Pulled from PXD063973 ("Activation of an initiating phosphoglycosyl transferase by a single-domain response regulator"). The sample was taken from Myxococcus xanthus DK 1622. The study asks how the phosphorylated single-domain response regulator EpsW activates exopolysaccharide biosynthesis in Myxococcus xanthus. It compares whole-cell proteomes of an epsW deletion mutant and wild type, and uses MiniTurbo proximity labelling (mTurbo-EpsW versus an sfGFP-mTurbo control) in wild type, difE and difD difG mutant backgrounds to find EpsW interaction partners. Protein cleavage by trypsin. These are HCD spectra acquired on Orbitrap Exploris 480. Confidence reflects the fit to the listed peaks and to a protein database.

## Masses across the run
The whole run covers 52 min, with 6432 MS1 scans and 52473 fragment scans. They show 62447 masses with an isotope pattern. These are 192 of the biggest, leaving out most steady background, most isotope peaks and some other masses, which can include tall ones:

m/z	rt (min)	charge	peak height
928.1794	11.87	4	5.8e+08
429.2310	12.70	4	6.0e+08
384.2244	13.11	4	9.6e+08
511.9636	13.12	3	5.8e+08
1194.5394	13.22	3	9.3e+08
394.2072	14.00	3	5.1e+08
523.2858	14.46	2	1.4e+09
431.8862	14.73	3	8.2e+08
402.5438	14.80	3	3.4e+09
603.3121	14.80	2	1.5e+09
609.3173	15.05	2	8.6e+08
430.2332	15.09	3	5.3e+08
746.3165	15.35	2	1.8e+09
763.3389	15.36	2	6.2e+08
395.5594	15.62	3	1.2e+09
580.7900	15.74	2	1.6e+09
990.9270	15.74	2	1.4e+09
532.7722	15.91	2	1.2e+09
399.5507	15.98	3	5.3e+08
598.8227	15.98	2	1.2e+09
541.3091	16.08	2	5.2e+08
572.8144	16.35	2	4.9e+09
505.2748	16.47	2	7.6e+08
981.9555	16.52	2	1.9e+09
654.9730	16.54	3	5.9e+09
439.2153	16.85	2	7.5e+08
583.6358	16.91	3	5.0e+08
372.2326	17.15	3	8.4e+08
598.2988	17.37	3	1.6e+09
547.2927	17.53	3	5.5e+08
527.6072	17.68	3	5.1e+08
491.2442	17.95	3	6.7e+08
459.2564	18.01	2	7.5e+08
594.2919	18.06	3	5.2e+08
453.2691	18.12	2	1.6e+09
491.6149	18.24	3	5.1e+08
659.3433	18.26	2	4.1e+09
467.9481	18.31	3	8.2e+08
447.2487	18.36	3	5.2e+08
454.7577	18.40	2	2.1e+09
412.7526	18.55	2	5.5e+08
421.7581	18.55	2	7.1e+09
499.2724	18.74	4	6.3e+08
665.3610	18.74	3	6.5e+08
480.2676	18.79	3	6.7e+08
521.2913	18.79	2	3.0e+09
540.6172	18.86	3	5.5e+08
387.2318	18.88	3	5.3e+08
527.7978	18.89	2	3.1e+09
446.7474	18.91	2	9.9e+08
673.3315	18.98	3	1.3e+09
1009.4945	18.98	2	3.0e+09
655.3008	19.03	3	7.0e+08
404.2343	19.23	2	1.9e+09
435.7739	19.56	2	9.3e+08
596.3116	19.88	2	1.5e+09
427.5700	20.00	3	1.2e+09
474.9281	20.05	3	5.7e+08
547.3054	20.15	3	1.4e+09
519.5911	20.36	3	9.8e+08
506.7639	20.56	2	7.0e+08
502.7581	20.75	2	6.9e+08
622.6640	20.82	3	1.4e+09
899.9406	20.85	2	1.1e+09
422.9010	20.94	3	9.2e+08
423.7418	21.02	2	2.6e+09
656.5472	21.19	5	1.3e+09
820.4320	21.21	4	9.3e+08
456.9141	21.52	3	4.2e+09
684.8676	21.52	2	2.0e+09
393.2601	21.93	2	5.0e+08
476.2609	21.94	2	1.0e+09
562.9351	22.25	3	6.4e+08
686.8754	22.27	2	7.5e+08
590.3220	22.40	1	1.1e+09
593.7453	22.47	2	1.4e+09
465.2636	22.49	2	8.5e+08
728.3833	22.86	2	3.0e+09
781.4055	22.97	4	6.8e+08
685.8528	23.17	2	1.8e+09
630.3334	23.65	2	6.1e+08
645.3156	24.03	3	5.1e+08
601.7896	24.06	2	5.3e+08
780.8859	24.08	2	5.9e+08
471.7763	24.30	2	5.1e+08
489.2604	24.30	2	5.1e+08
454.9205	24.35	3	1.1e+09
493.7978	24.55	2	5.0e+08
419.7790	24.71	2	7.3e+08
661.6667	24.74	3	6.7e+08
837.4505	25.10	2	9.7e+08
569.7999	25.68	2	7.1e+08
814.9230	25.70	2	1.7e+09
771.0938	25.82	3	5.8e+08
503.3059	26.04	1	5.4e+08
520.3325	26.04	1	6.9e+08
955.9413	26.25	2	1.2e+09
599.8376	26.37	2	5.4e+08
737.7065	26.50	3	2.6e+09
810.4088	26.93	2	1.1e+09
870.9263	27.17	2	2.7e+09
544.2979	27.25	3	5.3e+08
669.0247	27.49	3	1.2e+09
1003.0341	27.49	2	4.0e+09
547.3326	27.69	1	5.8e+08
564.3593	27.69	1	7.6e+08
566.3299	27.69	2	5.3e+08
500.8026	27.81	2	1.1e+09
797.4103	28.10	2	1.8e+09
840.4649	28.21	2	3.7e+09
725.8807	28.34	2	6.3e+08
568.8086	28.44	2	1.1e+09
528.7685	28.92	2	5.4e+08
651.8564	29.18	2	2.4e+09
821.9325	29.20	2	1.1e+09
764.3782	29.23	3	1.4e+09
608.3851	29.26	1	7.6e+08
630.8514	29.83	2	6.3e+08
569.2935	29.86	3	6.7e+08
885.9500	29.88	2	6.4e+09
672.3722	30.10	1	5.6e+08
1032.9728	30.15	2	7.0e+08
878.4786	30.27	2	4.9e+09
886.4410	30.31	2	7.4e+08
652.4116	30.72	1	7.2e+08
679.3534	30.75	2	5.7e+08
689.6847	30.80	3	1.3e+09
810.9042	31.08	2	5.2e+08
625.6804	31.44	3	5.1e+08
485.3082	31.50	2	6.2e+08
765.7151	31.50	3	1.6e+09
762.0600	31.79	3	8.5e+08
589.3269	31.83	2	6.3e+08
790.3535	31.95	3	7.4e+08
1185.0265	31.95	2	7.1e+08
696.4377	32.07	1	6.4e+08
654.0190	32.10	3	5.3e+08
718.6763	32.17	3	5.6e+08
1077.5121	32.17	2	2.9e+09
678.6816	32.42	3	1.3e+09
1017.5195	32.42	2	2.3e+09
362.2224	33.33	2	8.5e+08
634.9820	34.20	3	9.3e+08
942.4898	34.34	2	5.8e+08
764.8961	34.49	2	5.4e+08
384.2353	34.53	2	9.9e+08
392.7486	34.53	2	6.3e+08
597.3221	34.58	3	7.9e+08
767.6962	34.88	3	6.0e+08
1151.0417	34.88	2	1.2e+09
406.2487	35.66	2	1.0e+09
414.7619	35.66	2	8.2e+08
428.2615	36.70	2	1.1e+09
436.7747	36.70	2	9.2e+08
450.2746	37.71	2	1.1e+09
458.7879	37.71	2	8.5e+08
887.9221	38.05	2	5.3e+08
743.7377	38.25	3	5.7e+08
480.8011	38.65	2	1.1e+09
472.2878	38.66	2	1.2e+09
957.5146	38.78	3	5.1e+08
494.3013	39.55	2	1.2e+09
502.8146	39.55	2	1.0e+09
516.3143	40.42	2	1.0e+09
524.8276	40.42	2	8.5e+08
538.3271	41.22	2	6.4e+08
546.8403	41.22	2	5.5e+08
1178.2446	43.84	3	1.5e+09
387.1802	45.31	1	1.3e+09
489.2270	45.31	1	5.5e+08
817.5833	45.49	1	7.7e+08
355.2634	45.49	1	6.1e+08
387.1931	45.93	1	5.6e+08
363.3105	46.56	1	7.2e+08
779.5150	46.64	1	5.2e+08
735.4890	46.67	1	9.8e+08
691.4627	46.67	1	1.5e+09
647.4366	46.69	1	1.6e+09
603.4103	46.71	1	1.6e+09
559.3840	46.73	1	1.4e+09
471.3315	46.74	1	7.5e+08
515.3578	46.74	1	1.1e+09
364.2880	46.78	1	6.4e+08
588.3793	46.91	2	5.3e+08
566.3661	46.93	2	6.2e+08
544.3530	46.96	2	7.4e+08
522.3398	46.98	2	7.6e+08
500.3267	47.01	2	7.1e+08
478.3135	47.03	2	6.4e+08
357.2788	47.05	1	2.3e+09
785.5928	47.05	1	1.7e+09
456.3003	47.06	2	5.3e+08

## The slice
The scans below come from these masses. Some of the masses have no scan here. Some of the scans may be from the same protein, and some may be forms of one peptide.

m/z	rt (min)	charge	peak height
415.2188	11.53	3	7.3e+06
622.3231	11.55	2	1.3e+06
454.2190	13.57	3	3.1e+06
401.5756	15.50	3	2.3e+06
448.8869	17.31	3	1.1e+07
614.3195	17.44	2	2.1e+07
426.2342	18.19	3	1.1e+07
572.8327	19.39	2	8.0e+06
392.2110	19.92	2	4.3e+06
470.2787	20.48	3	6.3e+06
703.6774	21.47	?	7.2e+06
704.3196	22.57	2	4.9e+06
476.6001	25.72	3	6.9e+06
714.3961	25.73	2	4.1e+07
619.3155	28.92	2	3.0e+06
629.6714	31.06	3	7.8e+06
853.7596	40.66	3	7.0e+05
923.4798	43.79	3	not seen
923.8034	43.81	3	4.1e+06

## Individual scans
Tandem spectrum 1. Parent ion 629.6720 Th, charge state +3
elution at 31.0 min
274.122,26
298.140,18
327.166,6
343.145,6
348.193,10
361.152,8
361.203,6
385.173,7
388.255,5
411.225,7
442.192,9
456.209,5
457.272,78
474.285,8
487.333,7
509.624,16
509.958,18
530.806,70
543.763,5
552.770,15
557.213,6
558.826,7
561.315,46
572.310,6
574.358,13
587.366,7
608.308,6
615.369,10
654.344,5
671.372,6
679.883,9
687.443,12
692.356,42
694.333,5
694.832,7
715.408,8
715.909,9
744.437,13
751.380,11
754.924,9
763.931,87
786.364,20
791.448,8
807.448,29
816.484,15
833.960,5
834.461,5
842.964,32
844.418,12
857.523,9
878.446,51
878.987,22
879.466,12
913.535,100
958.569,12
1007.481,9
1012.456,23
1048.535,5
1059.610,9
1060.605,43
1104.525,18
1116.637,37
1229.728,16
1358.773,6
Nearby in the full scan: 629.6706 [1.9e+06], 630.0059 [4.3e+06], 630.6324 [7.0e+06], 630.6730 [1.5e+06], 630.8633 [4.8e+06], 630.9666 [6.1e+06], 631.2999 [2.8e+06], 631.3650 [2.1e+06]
Candidate: no confident match
Some peaks fit a peptide that may have been co-isolated: TKDPTQDPEWMSLWR, 3+, precursor 630.63. Ions: 474.285: y3 | 561.315: y4 | 692.356: y5 | 786.364: b7 | 1007.481: y7 | 1012.456: b9 | 1104.525: y8

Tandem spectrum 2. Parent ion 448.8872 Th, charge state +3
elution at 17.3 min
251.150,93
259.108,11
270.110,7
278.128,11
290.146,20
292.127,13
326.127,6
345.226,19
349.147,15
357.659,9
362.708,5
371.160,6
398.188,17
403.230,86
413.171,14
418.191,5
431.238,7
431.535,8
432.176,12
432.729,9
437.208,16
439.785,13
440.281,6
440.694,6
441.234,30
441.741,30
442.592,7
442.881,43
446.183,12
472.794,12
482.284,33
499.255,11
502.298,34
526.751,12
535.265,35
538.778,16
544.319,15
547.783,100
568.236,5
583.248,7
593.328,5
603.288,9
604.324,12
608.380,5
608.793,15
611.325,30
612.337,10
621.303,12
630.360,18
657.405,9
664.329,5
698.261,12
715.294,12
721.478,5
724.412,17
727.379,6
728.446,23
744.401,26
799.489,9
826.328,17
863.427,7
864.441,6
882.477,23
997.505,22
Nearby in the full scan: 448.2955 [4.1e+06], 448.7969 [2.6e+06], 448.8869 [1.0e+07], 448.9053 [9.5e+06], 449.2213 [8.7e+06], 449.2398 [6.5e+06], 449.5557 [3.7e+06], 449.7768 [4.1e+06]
Candidate: QFGMHNQVLDR
Match confidence: 0.99
Lower-ranked matches: none
From: Periplasmic chaperone PpiD (MXAN_2644, Q1D910)
Peak assignments:
251.150,93 none
259.108,11 b2-NH3
270.110,7 none
278.128,11 none
290.146,20 y2
292.127,13 b5-H2O++
326.127,6 int GMH
345.226,19 none
349.147,15 b6-H2O++
357.659,9 none
362.708,5 none
371.160,6 none
398.188,17 none
403.230,86 y3
413.171,14 none
418.191,5 none
431.238,7 none
431.535,8 none
432.176,12 none
432.729,9 none
437.208,16 none
439.785,13 none
440.281,6 none
440.694,6 none
441.234,30 y7++
441.741,30 none
442.592,7 none
442.881,43 precursor-H2O+++
446.183,12 b4-H2O
472.794,12 none
482.284,33 none
499.255,11 none
502.298,34 y4
526.751,12 y9-NH3++
535.265,35 y9++
538.778,16 none
544.319,15 none
547.783,100 none
568.236,5 none
583.248,7 b5-H2O
593.328,5 none
603.288,9 none
604.324,12 none
608.380,5 none
608.793,15 y10++
611.325,30 none
612.337,10 none
621.303,12 none
630.360,18 y5
657.405,9 none
664.329,5 none
698.261,12 none
715.294,12 b6
721.478,5 none
724.412,17 none
727.379,6 y6-NH3
728.446,23 none
744.401,26 y6
799.489,9 none
826.328,17 b7-NH3
863.427,7 none
864.441,6 y7-NH3
882.477,23 none
997.505,22 none
Likely also present: HLPDGTLEHLGR, 3+, precursor 448.91. Ions: 251.150: b2 | 345.226: y3 | 482.284: y4 | 611.325: y5 | 621.303: b6 | 724.412: y6 | 863.427: b8 | 882.477: y8 | 997.505: y9

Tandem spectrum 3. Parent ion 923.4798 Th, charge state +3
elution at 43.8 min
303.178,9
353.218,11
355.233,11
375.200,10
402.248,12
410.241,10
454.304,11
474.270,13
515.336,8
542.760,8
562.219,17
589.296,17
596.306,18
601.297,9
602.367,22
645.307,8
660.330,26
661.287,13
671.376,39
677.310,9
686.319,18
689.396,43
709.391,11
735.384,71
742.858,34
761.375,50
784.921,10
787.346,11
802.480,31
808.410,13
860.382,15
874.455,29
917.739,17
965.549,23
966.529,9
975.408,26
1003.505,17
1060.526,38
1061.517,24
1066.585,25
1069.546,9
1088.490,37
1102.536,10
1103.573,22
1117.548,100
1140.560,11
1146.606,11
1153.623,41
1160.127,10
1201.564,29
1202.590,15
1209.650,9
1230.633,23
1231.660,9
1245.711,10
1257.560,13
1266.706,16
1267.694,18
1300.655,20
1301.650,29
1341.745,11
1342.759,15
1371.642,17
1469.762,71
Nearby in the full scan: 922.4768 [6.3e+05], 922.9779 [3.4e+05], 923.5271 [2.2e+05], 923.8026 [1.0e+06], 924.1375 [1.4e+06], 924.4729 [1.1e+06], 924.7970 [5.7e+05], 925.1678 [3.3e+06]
Candidate: ALGGTGTSC(cam)PTVDATLISTYLSSLVQR
Match confidence: 0.90
Lower-ranked matches: none
From: Non-ribosomal peptide synthase MxaA (MXAN_4525, Q1D3T0)
Peak assignments:
303.178,9 y2
353.218,11 none
355.233,11 none
375.200,10 none
402.248,12 y3
410.241,10 none
454.304,11 none
474.270,13 y8-H2O++
515.336,8 y4
542.760,8 none
562.219,17 none
589.296,17 none
596.306,18 none
601.297,9 none
602.367,22 y5
645.307,8 none
660.330,26 none
661.287,13 none
671.376,39 y6-H2O
677.310,9 none
686.319,18 none
689.396,43 y6
709.391,11 none
735.384,71 none
742.858,34 none
761.375,50 none
784.921,10 none
787.346,11 b9-H2O
802.480,31 y7
808.410,13 none
860.382,15 none
874.455,29 none
917.739,17 none
965.549,23 y8
966.529,9 none
975.408,26 none
1003.505,17 none
1060.526,38 none
1061.517,24 none
1066.585,25 y9
1069.546,9 none
1088.490,37 none
1102.536,10 b12
1103.573,22 none
1117.548,100 none
1140.560,11 none
1146.606,11 none
1153.623,41 y10
1160.127,10 none
1201.564,29 none
1202.590,15 none
1209.650,9 none
1230.633,23 none
1231.660,9 none
1245.711,10 none
1257.560,13 none
1266.706,16 y11
1267.694,18 none
1300.655,20 none
1301.650,29 none
1341.745,11 none
1342.759,15 none
1371.642,17 b15-H2O
1469.762,71 none

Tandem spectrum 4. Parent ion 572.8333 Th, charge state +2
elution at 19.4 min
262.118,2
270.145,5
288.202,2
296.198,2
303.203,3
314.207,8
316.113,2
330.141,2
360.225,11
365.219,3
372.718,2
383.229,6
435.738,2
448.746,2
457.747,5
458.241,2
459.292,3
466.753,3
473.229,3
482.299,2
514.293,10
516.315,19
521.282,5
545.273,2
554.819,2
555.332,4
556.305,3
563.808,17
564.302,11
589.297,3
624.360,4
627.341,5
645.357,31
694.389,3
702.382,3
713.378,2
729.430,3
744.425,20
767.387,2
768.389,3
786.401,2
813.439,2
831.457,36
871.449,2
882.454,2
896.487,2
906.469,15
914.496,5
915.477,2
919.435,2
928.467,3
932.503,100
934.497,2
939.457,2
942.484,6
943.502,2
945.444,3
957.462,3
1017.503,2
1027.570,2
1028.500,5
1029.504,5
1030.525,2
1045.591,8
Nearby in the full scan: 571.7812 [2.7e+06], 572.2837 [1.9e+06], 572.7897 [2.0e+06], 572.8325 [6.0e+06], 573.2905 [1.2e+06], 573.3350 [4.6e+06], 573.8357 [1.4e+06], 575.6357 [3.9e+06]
Candidate: VLTSVEGVGGVK
Match confidence: 0.99
Lower-ranked matches: none
From: R3H domain-containing protein (MXAN_7508, Q1CVG2)
Peak assignments:
262.118,2 none
270.145,5 none
288.202,2 none
296.198,2 b3-H2O
303.203,3 y3
314.207,8 b3
316.113,2 none
330.141,2 none
360.225,11 y4
365.219,3 none
372.718,2 y8++
383.229,6 b4-H2O
435.738,2 none
448.746,2 none
457.747,5 y10-H2O++
458.241,2 y10-NH3++
459.292,3 y5
466.753,3 y10++
473.229,3 none
482.299,2 b5-H2O
514.293,10 y11-H2O++
516.315,19 y6
521.282,5 none
545.273,2 none
554.819,2 none
555.332,4 none
556.305,3 none
563.808,17 none
564.302,11 none
589.297,3 none
624.360,4 none
627.341,5 y7-H2O
645.357,31 y7
694.389,3 none
702.382,3 none
713.378,2 none
729.430,3 none
744.425,20 y8
767.387,2 none
768.389,3 none
786.401,2 none
813.439,2 y9-H2O
831.457,36 y9
871.449,2 none
882.454,2 none
896.487,2 none
906.469,15 none
914.496,5 y10-H2O
915.477,2 y10-NH3
919.435,2 none
928.467,3 none
932.503,100 y10
934.497,2 none
939.457,2 none
942.484,6 none
943.502,2 none
945.444,3 none
957.462,3 none
1017.503,2 none
1027.570,2 y11-H2O
1028.500,5 none
1029.504,5 none
1030.525,2 none
1045.591,8 y11

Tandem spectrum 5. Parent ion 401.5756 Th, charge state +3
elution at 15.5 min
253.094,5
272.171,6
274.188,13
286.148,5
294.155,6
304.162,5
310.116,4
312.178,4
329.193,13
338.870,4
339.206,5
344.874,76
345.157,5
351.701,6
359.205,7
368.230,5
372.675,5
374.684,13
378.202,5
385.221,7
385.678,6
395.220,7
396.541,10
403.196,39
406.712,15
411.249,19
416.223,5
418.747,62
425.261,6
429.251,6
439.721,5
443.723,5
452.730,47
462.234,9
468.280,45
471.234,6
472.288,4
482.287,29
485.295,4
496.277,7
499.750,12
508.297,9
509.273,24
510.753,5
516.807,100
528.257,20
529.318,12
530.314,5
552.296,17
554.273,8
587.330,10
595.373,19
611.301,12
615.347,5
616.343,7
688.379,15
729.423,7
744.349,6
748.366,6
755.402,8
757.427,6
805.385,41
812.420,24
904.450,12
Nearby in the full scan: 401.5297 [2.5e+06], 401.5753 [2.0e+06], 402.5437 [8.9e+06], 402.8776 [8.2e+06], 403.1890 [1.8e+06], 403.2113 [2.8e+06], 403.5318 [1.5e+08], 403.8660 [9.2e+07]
Candidate: GLPVTIHRPGR
Match confidence: 0.98
Lower-ranked matches: none
From: Non-ribosomal peptide synthase MxaA (MXAN_4525, Q1D3T0)
Peak assignments:
253.094,5 none
272.171,6 none
274.188,13 none
286.148,5 none
294.155,6 none
304.162,5 none
310.116,4 none
312.178,4 none
329.193,13 y3
338.870,4 none
339.206,5 none
344.874,76 y9+++
345.157,5 none
351.701,6 none
359.205,7 none
368.230,5 none
372.675,5 none
374.684,13 none
378.202,5 none
385.221,7 none
385.678,6 none
395.220,7 none
396.541,10 none
403.196,39 none
406.712,15 none
411.249,19 none
416.223,5 none
418.747,62 y7++
425.261,6 none
429.251,6 b8-NH3++
439.721,5 none
443.723,5 none
452.730,47 none
462.234,9 none
468.280,45 b5
471.234,6 none
472.288,4 none
482.287,29 none
485.295,4 y4
496.277,7 none
499.750,12 none
508.297,9 y9-NH3++
509.273,24 none
510.753,5 none
516.807,100 y9++
528.257,20 none
529.318,12 none
530.314,5 none
552.296,17 none
554.273,8 none
587.330,10 none
595.373,19 none
611.301,12 none
615.347,5 none
616.343,7 none
688.379,15 none
729.423,7 none
744.349,6 none
748.366,6 none
755.402,8 none
757.427,6 none
805.385,41 none
812.420,24 none
904.450,12 none
Likely also present: FGGEGC(cam)LAHVR, 3+, precursor 401.53. Ions: 274.188: y2 | 411.249: y3 | 482.287: y4 | 755.402: y6 | 812.420: y7

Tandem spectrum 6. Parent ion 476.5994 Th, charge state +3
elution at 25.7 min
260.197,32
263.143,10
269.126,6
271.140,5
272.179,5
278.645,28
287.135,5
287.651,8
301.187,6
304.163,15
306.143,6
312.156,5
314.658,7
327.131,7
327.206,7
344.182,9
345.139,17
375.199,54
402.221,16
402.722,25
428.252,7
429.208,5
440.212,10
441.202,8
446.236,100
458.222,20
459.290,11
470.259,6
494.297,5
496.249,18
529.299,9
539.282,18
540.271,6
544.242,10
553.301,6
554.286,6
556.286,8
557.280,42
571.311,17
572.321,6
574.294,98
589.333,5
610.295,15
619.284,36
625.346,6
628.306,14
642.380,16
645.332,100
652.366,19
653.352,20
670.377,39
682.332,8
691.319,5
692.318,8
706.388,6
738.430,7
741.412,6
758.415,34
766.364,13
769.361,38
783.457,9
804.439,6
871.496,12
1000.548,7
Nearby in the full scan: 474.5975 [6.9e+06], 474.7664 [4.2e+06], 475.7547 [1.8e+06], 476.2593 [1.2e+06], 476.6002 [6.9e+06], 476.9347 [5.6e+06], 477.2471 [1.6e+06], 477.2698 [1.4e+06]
Candidate: LVNTELLAQAAER
Match confidence: 0.99
Lower-ranked matches: none
From: Periplasmic chaperone PpiD (MXAN_2644, Q1D910)
Peak assignments:
260.197,32 none
263.143,10 none
269.126,6 none
271.140,5 int AQA
272.179,5 none
278.645,28 y5-H2O++
287.135,5 y2-NH3
287.651,8 y5++
301.187,6 none
304.163,15 y2
306.143,6 none
312.156,5 none
314.658,7 y6-NH3++
327.131,7 int NTE-H2O
327.206,7 b3
344.182,9 int TEL
345.139,17 int NTE
375.199,54 y3
402.221,16 none
402.722,25 none
428.252,7 b4
429.208,5 y4-NH3
440.212,10 none
441.202,8 none
446.236,100 y4
458.222,20 int NTEL
459.290,11 none
470.259,6 none
494.297,5 none
496.249,18 none
529.299,9 none
539.282,18 b5-H2O
540.271,6 b5-NH3
544.242,10 none
553.301,6 none
554.286,6 none
556.286,8 y5-H2O
557.280,42 none
571.311,17 none
572.321,6 none
574.294,98 y5
589.333,5 none
610.295,15 none
619.284,36 none
625.346,6 none
628.306,14 y6-NH3
642.380,16 a6
645.332,100 y6
652.366,19 b6-H2O
653.352,20 b6-NH3
670.377,39 b6
682.332,8 none
691.319,5 none
692.318,8 none
706.388,6 none
738.430,7 none
741.412,6 none
758.415,34 y7
766.364,13 none
769.361,38 none
783.457,9 b7
804.439,6 none
871.496,12 y8
1000.548,7 y9

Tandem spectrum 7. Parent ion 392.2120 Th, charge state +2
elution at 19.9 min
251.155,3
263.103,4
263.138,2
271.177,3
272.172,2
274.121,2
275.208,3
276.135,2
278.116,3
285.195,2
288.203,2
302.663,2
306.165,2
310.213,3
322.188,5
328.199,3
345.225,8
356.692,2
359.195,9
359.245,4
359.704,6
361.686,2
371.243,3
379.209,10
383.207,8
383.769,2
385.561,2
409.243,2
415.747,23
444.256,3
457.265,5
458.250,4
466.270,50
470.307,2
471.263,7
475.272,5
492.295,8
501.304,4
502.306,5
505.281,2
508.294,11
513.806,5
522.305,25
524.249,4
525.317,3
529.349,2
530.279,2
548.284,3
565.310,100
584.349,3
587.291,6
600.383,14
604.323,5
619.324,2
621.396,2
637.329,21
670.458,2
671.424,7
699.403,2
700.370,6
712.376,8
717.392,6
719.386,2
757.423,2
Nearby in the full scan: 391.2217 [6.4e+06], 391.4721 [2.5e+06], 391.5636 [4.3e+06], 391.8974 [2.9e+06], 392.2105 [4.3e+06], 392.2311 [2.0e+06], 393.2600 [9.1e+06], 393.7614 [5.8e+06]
Candidate: AFGYGLR
Match confidence: 0.99
Lower-ranked matches: none
From: Non-ribosomal peptide synthase MxaA (MXAN_4525, Q1D3T0)
Peak assignments:
251.155,3 none
263.103,4 none
263.138,2 none
271.177,3 y2-NH3
272.172,2 none
274.121,2 none
275.208,3 none
276.135,2 b3
278.116,3 int GYG
285.195,2 none
288.203,2 y2
302.663,2 none
306.165,2 none
310.213,3 none
322.188,5 none
328.199,3 y3-NH3
345.225,8 y3
356.692,2 y6++
359.195,9 none
359.245,4 none
359.704,6 none
361.686,2 none
371.243,3 none
379.209,10 none
383.207,8 precursor-H2O++
383.769,2 none
385.561,2 none
409.243,2 none
415.747,23 none
444.256,3 none
457.265,5 none
458.250,4 none
466.270,50 none
470.307,2 none
471.263,7 none
475.272,5 none
492.295,8 none
501.304,4 none
502.306,5 none
505.281,2 none
508.294,11 y4
513.806,5 none
522.305,25 none
524.249,4 none
525.317,3 none
529.349,2 none
530.279,2 none
548.284,3 y5-NH3
565.310,100 y5
584.349,3 none
587.291,6 none
600.383,14 none
604.323,5 none
619.324,2 none
621.396,2 none
637.329,21 none
670.458,2 none
671.424,7 none
699.403,2 none
700.370,6 none
712.376,8 y6
717.392,6 none
719.386,2 none
757.423,2 none

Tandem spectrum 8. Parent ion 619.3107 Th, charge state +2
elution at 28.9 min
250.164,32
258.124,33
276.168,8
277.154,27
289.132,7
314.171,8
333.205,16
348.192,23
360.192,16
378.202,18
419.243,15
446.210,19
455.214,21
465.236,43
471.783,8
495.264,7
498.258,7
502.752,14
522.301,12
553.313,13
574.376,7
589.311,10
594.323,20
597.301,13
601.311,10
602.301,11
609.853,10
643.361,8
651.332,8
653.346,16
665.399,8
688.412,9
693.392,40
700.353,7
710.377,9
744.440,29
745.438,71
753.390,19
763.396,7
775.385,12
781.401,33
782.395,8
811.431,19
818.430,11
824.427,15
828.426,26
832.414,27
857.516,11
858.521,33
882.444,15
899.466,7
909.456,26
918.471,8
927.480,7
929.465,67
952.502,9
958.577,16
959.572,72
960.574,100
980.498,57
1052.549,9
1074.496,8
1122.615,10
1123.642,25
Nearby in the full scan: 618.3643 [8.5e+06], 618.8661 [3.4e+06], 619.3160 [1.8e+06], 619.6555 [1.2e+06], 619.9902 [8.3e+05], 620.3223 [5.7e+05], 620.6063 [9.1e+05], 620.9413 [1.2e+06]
Candidate: AWAQQMSFLR
Match confidence: 0.90
Lower-ranked matches: none
From: Periplasmic chaperone PpiD (MXAN_2644, Q1D910)
Peak assignments:
250.164,32 none
258.124,33 b2
276.168,8 none
277.154,27 none
289.132,7 none
314.171,8 none
333.205,16 none
348.192,23 none
360.192,16 none
378.202,18 none
419.243,15 none
446.210,19 none
455.214,21 none
465.236,43 none
471.783,8 none
495.264,7 none
498.258,7 none
502.752,14 none
522.301,12 y4
553.313,13 none
574.376,7 none
589.311,10 none
594.323,20 none
597.301,13 none
601.311,10 none
602.301,11 none
609.853,10 none
643.361,8 none
651.332,8 none
653.346,16 y5
665.399,8 none
688.412,9 none
693.392,40 none
700.353,7 none
710.377,9 none
744.440,29 none
745.438,71 none
753.390,19 none
763.396,7 y6-H2O
775.385,12 none
781.401,33 y6
782.395,8 none
811.431,19 none
818.430,11 none
824.427,15 none
828.426,26 none
832.414,27 none
857.516,11 none
858.521,33 none
882.444,15 none
899.466,7 none
909.456,26 y7
918.471,8 none
927.480,7 none
929.465,67 none
952.502,9 none
958.577,16 none
959.572,72 none
960.574,100 none
980.498,57 y8
1052.549,9 none
1074.496,8 none
1122.615,10 none
1123.642,25 none

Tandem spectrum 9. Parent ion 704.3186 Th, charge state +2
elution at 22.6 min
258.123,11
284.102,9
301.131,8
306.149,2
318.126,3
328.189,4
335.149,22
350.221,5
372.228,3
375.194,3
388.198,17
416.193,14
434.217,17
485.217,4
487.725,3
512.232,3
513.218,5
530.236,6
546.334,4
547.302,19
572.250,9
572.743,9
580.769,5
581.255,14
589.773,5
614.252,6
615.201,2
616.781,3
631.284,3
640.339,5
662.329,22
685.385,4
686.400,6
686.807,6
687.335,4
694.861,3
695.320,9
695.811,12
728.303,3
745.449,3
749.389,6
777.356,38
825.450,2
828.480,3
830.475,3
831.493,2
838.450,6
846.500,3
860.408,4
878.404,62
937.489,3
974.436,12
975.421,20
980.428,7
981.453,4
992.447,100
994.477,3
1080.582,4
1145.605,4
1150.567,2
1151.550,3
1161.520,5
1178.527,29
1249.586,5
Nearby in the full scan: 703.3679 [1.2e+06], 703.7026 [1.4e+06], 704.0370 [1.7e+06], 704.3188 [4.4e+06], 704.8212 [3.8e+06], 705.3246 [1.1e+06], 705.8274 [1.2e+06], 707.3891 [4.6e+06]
Candidate: TGAWNTDDLVC(cam)R
Match confidence: 0.99
Lower-ranked matches: none
From: Non-ribosomal peptide synthase MxaA (MXAN_4525, Q1D3T0)
Peak assignments:
258.123,11 int AW
284.102,9 none
301.131,8 int WN
306.149,2 none
318.126,3 y2-NH3
328.189,4 int DLV
335.149,22 y2
350.221,5 none
372.228,3 none
375.194,3 none
388.198,17 a4
416.193,14 b4
434.217,17 y3
485.217,4 none
487.725,3 y8-H2O++
512.232,3 none
513.218,5 none
530.236,6 b5
546.334,4 none
547.302,19 y4
572.250,9 none
572.743,9 none
580.769,5 none
581.255,14 y9-NH3++
589.773,5 none
614.252,6 b6-NH3
615.201,2 none
616.781,3 none
631.284,3 b6
640.339,5 none
662.329,22 y5
685.385,4 none
686.400,6 none
686.807,6 none
687.335,4 none
694.861,3 none
695.320,9 precursor-H2O++
695.811,12 precursor-NH3++
728.303,3 b7-H2O
745.449,3 none
749.389,6 none
777.356,38 y6
825.450,2 none
828.480,3 none
830.475,3 none
831.493,2 none
838.450,6 none
846.500,3 none
860.408,4 none
878.404,62 y7
937.489,3 none
974.436,12 none
975.421,20 y8-NH3
980.428,7 none
981.453,4 none
992.447,100 y8
994.477,3 none
1080.582,4 none
1145.605,4 none
1150.567,2 none
1151.550,3 none
1161.520,5 none
1178.527,29 y9
1249.586,5 none

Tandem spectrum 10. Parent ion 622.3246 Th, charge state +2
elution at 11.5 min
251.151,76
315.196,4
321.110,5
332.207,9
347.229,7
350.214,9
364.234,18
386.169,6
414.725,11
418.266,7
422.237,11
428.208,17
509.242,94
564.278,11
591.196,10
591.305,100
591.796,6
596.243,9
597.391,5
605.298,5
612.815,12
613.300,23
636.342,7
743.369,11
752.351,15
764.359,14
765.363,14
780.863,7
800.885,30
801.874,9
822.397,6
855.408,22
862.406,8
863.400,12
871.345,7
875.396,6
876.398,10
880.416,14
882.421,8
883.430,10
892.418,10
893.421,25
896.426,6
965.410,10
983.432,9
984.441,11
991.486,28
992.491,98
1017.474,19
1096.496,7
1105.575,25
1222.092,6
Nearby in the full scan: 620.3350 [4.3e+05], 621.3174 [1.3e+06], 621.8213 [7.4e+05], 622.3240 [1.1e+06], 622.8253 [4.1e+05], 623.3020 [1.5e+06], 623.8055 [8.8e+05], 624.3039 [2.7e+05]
Candidate: LIHQNTDFQK
Match confidence: 0.90
Lower-ranked matches: none
From: Periplasmic chaperone PpiD (MXAN_2644, Q1D910)
Peak assignments:
251.151,76 none
315.196,4 none
321.110,5 none
332.207,9 none
347.229,7 none
350.214,9 none
364.234,18 b3
386.169,6 none
414.725,11 none
418.266,7 none
422.237,11 y3
428.208,17 none
509.242,94 y8++
564.278,11 none
591.196,10 none
591.305,100 none
591.796,6 none
596.243,9 none
597.391,5 none
605.298,5 none
612.815,12 none
613.300,23 none
636.342,7 none
743.369,11 none
752.351,15 y6
764.359,14 none
765.363,14 none
780.863,7 none
800.885,30 none
801.874,9 none
822.397,6 b7
855.408,22 none
862.406,8 y7-H2O
863.400,12 y7-NH3
871.345,7 none
875.396,6 none
876.398,10 none
880.416,14 y7
882.421,8 none
883.430,10 none
892.418,10 none
893.421,25 none
896.426,6 none
965.410,10 none
983.432,9 none
984.441,11 none
991.486,28 none
992.491,98 none
1017.474,19 y8
1096.496,7 none
1105.575,25 none
1222.092,6 none
Likely also present: HIVQGC(cam)EASLK, 2+, precursor 621.32. Ions: 251.151: b2 | 347.229: y3 | 418.266: y4 | 764.359: y7 | 892.418: y8 | 991.486: y9

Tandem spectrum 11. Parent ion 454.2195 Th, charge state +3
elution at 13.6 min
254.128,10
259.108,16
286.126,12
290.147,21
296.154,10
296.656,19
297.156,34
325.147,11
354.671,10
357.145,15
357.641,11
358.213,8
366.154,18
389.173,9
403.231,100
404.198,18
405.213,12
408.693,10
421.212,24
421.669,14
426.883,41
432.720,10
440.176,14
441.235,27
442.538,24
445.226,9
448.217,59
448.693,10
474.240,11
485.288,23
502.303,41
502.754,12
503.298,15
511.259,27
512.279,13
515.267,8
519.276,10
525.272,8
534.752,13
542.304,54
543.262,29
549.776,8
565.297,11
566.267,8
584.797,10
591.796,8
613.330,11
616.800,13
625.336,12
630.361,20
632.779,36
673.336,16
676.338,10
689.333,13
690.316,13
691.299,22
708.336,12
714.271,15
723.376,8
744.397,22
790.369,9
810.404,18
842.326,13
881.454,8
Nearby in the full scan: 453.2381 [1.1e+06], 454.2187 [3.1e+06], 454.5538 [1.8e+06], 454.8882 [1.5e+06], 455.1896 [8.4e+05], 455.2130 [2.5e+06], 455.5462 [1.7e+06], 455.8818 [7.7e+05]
Against scan 2, the neutral mass is about 16.00 Da heavier. Recurring here: scan 2's y2, y3, y4, y5, y6 and y7++. Moved by the same mass, divided by the ion's charge: that scan's y9++ to 543.262, y10++ to 616.800.
Candidate: QFGM(ox)HNQVLDR
Match confidence: 0.99
Lower-ranked matches: none
From: Periplasmic chaperone PpiD (MXAN_2644, Q1D910)
Peak assignments:
254.128,10 none
259.108,16 b2-NH3
286.126,12 none
290.147,21 y2
296.154,10 none
296.656,19 none
297.156,34 none
325.147,11 none
354.671,10 none
357.145,15 b6-H2O++
357.641,11 b6-NH3++
358.213,8 none
366.154,18 b6++
389.173,9 none
403.231,100 y3
404.198,18 none
405.213,12 none
408.693,10 none
421.212,24 none
421.669,14 b7-NH3++
426.883,41 none
432.720,10 y7-NH3++
440.176,14 none
441.235,27 y7++
442.538,24 none
445.226,9 none
448.217,59 precursor-H2O+++
448.693,10 none
474.240,11 none
485.288,23 none
502.303,41 y4
502.754,12 none
503.298,15 none
511.259,27 none
512.279,13 none
515.267,8 none
519.276,10 none
525.272,8 none
534.752,13 y9-NH3++
542.304,54 none
543.262,29 y9++
549.776,8 none
565.297,11 none
566.267,8 none
584.797,10 y10-CH4SO++
591.796,8 none
613.330,11 y5-NH3
616.800,13 y10++
625.336,12 none
630.361,20 y5
632.779,36 none
673.336,16 none
676.338,10 none
689.333,13 none
690.316,13 none
691.299,22 none
708.336,12 none
714.271,15 b6-NH3
723.376,8 none
744.397,22 y6
790.369,9 none
810.404,18 none
842.326,13 b7-NH3
881.454,8 y7

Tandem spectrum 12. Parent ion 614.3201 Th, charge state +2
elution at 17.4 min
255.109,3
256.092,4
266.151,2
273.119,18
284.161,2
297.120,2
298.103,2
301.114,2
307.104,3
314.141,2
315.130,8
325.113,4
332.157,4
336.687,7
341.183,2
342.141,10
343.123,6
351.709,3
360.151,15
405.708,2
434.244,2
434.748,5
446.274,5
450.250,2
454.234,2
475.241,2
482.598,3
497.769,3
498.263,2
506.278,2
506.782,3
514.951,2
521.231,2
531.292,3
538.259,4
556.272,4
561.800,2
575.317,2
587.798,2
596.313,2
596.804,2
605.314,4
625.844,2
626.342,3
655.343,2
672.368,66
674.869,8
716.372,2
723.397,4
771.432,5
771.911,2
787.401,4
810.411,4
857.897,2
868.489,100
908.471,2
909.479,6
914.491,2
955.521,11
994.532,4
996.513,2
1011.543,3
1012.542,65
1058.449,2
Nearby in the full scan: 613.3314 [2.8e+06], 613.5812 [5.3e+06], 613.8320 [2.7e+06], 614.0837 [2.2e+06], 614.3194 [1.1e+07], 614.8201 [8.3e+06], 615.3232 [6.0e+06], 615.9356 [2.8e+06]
Candidate: SQGSPVPESLAR
Match confidence: 0.99
Lower-ranked matches: none
From: Periplasmic chaperone PpiD (MXAN_2644, Q1D910)
Peak assignments:
255.109,3 b3-H2O
256.092,4 b3-NH3
266.151,2 int SPV-H2O
273.119,18 b3
284.161,2 int SPV
297.120,2 none
298.103,2 none
301.114,2 none
307.104,3 none
314.141,2 none
315.130,8 none
325.113,4 none
332.157,4 a4
336.687,7 y6++
341.183,2 int GSPV
342.141,10 b4-H2O
343.123,6 b4-NH3
351.709,3 none
360.151,15 b4
405.708,2 none
434.244,2 none
434.748,5 y8++
446.274,5 y4
450.250,2 none
454.234,2 none
475.241,2 none
482.598,3 none
497.769,3 y10-H2O++
498.263,2 y10-NH3++
506.278,2 none
506.782,3 none
514.951,2 none
521.231,2 none
531.292,3 none
538.259,4 b6-H2O
556.272,4 b6
561.800,2 y11-H2O++
575.317,2 y5
587.798,2 none
596.313,2 none
596.804,2 none
605.314,4 precursor-H2O++
625.844,2 none
626.342,3 none
655.343,2 y6-NH3
672.368,66 y6
674.869,8 none
716.372,2 none
723.397,4 none
771.432,5 y7
771.911,2 none
787.401,4 none
810.411,4 none
857.897,2 none
868.489,100 y8
908.471,2 none
909.479,6 none
914.491,2 none
955.521,11 y9
994.532,4 y10-H2O
996.513,2 none
1011.543,3 none
1012.542,65 y10
1058.449,2 none
Likely also present: KHASLTGDVPPPPAAPPDVKAEQK, 4+, precursor 613.33. Ions: 810.411: b8 | 909.479: b9 | 914.491: y8 | 1011.543: y9

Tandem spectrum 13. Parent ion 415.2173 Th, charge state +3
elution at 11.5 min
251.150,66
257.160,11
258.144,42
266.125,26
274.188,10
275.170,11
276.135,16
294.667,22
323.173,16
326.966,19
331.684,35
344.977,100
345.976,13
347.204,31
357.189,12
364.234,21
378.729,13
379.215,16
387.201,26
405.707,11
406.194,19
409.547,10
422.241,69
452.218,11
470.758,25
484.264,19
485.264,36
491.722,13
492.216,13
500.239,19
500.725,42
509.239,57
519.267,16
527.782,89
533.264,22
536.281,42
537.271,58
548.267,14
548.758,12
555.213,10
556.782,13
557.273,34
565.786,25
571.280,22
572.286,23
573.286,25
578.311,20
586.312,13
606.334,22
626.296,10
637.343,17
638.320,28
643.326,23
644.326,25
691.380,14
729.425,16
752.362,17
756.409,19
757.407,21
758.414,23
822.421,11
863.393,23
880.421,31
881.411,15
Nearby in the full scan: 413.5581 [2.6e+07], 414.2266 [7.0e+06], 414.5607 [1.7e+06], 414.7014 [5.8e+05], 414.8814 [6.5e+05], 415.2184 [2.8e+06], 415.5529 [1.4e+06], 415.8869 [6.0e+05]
The same neutral mass as scan 10, in a different charge state and at about the same time. The peaks in common include scan 10's b3, y3, y6, y7 and y8++.
Candidate: LIHQNTDFQK
Match confidence: 0.99
Lower-ranked matches: none
From: Periplasmic chaperone PpiD (MXAN_2644, Q1D910)
Peak assignments:
251.150,66 none
257.160,11 y2-H2O
258.144,42 y2-NH3
266.125,26 none
274.188,10 none
275.170,11 y2
276.135,16 none
294.667,22 b5-H2O++
323.173,16 none
326.966,19 none
331.684,35 none
344.977,100 none
345.976,13 none
347.204,31 none
357.189,12 none
364.234,21 b3
378.729,13 none
379.215,16 none
387.201,26 none
405.707,11 none
406.194,19 none
409.547,10 precursor-NH3+++
422.241,69 y3
452.218,11 none
470.758,25 none
484.264,19 none
485.264,36 none
491.722,13 none
492.216,13 none
500.239,19 y8-H2O++
500.725,42 y8-NH3++
509.239,57 y8++
519.267,16 y4-H2O
527.782,89 none
533.264,22 none
536.281,42 none
537.271,58 y4
548.267,14 none
548.758,12 none
555.213,10 none
556.782,13 y9-H2O++
557.273,34 y9-NH3++
565.786,25 y9++
571.280,22 none
572.286,23 none
573.286,25 none
578.311,20 none
586.312,13 none
606.334,22 b5
626.296,10 none
637.343,17 none
638.320,28 y5
643.326,23 none
644.326,25 none
691.380,14 none
729.425,16 none
752.362,17 y6
756.409,19 none
757.407,21 none
758.414,23 none
822.421,11 b7
863.393,23 y7-NH3
880.421,31 y7
881.411,15 none

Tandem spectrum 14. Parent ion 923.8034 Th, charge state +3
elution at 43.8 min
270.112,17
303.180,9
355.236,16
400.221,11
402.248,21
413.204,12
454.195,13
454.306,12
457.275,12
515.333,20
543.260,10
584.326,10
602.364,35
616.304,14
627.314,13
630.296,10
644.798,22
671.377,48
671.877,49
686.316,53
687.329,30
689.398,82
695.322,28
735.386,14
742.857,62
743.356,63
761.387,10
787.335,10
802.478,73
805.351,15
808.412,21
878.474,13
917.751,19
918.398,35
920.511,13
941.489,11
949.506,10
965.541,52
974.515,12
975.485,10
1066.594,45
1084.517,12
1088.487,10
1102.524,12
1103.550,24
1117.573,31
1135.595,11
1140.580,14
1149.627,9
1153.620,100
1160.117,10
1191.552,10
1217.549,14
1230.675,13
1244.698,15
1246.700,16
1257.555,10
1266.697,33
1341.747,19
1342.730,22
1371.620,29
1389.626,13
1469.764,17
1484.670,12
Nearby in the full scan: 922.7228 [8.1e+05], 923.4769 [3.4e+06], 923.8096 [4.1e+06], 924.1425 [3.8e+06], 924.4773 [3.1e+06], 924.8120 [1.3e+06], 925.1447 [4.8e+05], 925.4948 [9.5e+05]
Candidate: ALGGTGTSC(cam)PTVDATLISTYLSSLVQR as its M+1 isotope
Match confidence: 0.90
Lower-ranked matches: none
From: Non-ribosomal peptide synthase MxaA (MXAN_4525, Q1D3T0)
Peak assignments:
270.112,17 none
303.180,9 y2
355.236,16 none
400.221,11 b5
402.248,21 y3
413.204,12 int PTVD
454.195,13 none
454.306,12 none
457.275,12 none
515.333,20 y4
543.260,10 none
584.326,10 none
602.364,35 y5
616.304,14 none
627.314,13 b8-H2O
630.296,10 none
644.798,22 none
671.377,48 y6-H2O
671.877,49 none
686.316,53 none
687.329,30 none
689.398,82 y6
695.322,28 none
735.386,14 none
742.857,62 none
743.356,63 none
761.387,10 none
787.335,10 b9-H2O
802.478,73 y7
805.351,15 b9
808.412,21 none
878.474,13 none
917.751,19 none
918.398,35 none
920.511,13 none
941.489,11 none
949.506,10 none
965.541,52 y8
974.515,12 none
975.485,10 none
1066.594,45 y9
1084.517,12 b12-H2O
1088.487,10 none
1102.524,12 b12
1103.550,24 none
1117.573,31 none
1135.595,11 none
1140.580,14 none
1149.627,9 none
1153.620,100 y10
1160.117,10 none
1191.552,10 none
1217.549,14 b13
1230.675,13 none
1244.698,15 none
1246.700,16 none
1257.555,10 none
1266.697,33 y11
1341.747,19 none
1342.730,22 none
1371.620,29 b15-H2O
1389.626,13 b15
1469.764,17 none
1484.670,12 none

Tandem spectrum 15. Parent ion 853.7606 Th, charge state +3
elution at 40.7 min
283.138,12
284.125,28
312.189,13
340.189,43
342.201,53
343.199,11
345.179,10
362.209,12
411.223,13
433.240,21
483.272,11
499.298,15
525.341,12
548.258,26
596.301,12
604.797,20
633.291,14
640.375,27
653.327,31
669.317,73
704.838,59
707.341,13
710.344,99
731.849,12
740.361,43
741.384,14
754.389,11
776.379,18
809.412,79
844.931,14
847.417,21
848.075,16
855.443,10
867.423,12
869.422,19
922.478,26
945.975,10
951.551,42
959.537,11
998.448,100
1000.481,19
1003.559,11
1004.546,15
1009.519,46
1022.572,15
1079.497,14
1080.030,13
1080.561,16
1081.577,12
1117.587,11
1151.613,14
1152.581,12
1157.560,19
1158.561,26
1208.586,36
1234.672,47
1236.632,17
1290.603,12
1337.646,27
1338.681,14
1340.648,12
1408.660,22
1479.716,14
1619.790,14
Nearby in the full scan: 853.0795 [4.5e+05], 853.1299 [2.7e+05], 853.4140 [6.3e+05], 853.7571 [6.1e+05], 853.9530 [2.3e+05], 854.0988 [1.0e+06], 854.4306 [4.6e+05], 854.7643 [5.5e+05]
Candidate: (pyro)-QLPFREDEPLEAAASLVGGYAQSK
Match confidence: 0.99
Lower-ranked matches: none
From: Non-ribosomal peptide synthase MxaA (MXAN_4525, Q1D3T0)
Peak assignments:
283.138,12 none
284.125,28 none
312.189,13 none
340.189,43 none
342.201,53 none
343.199,11 int AASL
345.179,10 y3-NH3
362.209,12 y3
411.223,13 int PLEA
433.240,21 y4
483.272,11 none
499.298,15 none
525.341,12 none
548.258,26 b9++
596.301,12 y5
604.797,20 b10++
633.291,14 none
640.375,27 none
653.327,31 y6
669.317,73 b11++
704.838,59 b12++
707.341,13 none
710.344,99 y7
731.849,12 b13-NH3++
740.361,43 b13++
741.384,14 none
754.389,11 b6
776.379,18 none
809.412,79 y8
844.931,14 none
847.417,21 none
848.075,16 precursor-NH3+++
855.443,10 none
867.423,12 b16-NH3++
869.422,19 b7
922.478,26 none
945.975,10 none
951.551,42 none
959.537,11 none
998.448,100 b8
1000.481,19 none
1003.559,11 none
1004.546,15 none
1009.519,46 y10
1022.572,15 none
1079.497,14 none
1080.030,13 none
1080.561,16 y11
1081.577,12 none
1117.587,11 none
1151.613,14 y12
1152.581,12 none
1157.560,19 none
1158.561,26 none
1208.586,36 b10
1234.672,47 none
1236.632,17 none
1290.603,12 none
1337.646,27 b11
1338.681,14 none
1340.648,12 none
1408.660,22 b12
1479.716,14 b13
1619.790,14 b15-H2O

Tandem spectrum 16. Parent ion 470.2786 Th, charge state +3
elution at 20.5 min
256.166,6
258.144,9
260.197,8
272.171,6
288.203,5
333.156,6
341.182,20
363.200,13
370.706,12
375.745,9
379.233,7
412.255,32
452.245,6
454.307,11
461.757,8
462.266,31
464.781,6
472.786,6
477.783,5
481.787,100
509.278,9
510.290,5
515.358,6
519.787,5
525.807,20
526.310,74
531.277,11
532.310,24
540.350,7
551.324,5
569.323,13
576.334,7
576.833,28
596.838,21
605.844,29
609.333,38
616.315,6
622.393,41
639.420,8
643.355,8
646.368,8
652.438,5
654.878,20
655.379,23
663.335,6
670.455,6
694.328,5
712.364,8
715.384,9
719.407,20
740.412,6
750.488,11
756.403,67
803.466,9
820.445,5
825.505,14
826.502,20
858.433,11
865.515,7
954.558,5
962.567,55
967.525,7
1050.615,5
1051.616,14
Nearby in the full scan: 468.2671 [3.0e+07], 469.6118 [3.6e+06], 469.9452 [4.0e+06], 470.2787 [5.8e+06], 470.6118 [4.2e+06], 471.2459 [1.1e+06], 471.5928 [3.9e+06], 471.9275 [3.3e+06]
Candidate: VVFTPDKPAPLPK
Match confidence: 0.99
Lower-ranked matches: none
From: R3H domain-containing protein (MXAN_7508, Q1CVG2)
Peak assignments:
256.166,6 none
258.144,9 none
260.197,8 none
272.171,6 none
288.203,5 none
333.156,6 none
341.182,20 int PDK
363.200,13 none
370.706,12 none
375.745,9 y7++
379.233,7 int PAPL
412.255,32 none
452.245,6 none
454.307,11 y4
461.757,8 none
462.266,31 none
464.781,6 none
472.786,6 y9-H2O++
477.783,5 none
481.787,100 y9++
509.278,9 none
510.290,5 none
515.358,6 none
519.787,5 none
525.807,20 none
526.310,74 none
531.277,11 none
532.310,24 y10++
540.350,7 none
551.324,5 none
569.323,13 none
576.334,7 none
576.833,28 none
596.838,21 y11-H2O++
605.844,29 y11++
609.333,38 none
616.315,6 none
622.393,41 y6
639.420,8 none
643.355,8 none
646.368,8 y12-H2O++
652.438,5 none
654.878,20 none
655.379,23 y12++
663.335,6 none
670.455,6 none
694.328,5 none
712.364,8 none
715.384,9 none
719.407,20 none
740.412,6 none
750.488,11 y7
756.403,67 none
803.466,9 none
820.445,5 none
825.505,14 none
826.502,20 none
858.433,11 none
865.515,7 y8
954.558,5 none
962.567,55 y9
967.525,7 none
1050.615,5 none
1051.616,14 none

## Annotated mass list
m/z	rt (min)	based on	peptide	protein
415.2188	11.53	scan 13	LIHQNTDFQK	Periplasmic chaperone PpiD (Q1D910)
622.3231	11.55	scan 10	LIHQNTDFQK	Periplasmic chaperone PpiD (Q1D910)
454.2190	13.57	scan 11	QFGM(ox)HNQVLDR	Periplasmic chaperone PpiD (Q1D910)
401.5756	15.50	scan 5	GLPVTIHRPGR	Non-ribosomal peptide synthase MxaA (Q1D3T0)
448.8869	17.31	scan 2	QFGMHNQVLDR	Periplasmic chaperone PpiD (Q1D910)
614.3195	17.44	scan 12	SQGSPVPESLAR	Periplasmic chaperone PpiD (Q1D910)
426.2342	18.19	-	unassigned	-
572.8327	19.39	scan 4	VLTSVEGVGGVK	R3H domain-containing protein (Q1CVG2)
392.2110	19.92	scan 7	AFGYGLR	Non-ribosomal peptide synthase MxaA (Q1D3T0)
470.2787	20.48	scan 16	VVFTPDKPAPLPK	R3H domain-containing protein (Q1CVG2)
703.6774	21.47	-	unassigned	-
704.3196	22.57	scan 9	TGAWNTDDLVC(cam)R	Non-ribosomal peptide synthase MxaA (Q1D3T0)
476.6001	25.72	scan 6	LVNTELLAQAAER	Periplasmic chaperone PpiD (Q1D910)
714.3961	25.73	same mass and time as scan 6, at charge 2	LVNTELLAQAAER	Periplasmic chaperone PpiD (Q1D910)
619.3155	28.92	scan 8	AWAQQMSFLR	Periplasmic chaperone PpiD (Q1D910)
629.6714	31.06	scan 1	unassigned	-
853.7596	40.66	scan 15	(pyro)-QLPFREDEPLEAAASLVGGYAQSK	Non-ribosomal peptide synthase MxaA (Q1D3T0)
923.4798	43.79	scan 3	ALGGTGTSC(cam)PTVDATLISTYLSSLVQR	Non-ribosomal peptide synthase MxaA (Q1D3T0)
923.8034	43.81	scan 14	ALGGTGTSC(cam)PTVDATLISTYLSSLVQR as its M+1 isotope	Non-ribosomal peptide synthase MxaA (Q1D3T0)

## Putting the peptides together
- Scans 2, 6, 8, 10, 11, 12 and 13: 5 peptides of Periplasmic chaperone PpiD (MXAN_2644, Q1D910). These scans cover residues 64-109 and 122-131 of its 524 residues.
- Scans 3, 5, 7, 9, 14 and 15: 5 peptides of Non-ribosomal peptide synthase MxaA (MXAN_4525, Q1D3T0). These scans cover residues 1292-1315, 1329-1339, 1346-1357, 1420-1426 and 1480-1506 of its 1515 residues.
- Scans 4 and 16: 2 peptides of R3H domain-containing protein (MXAN_7508, Q1CVG2). These scans cover residues 236-247 and 259-271 of its 285 residues.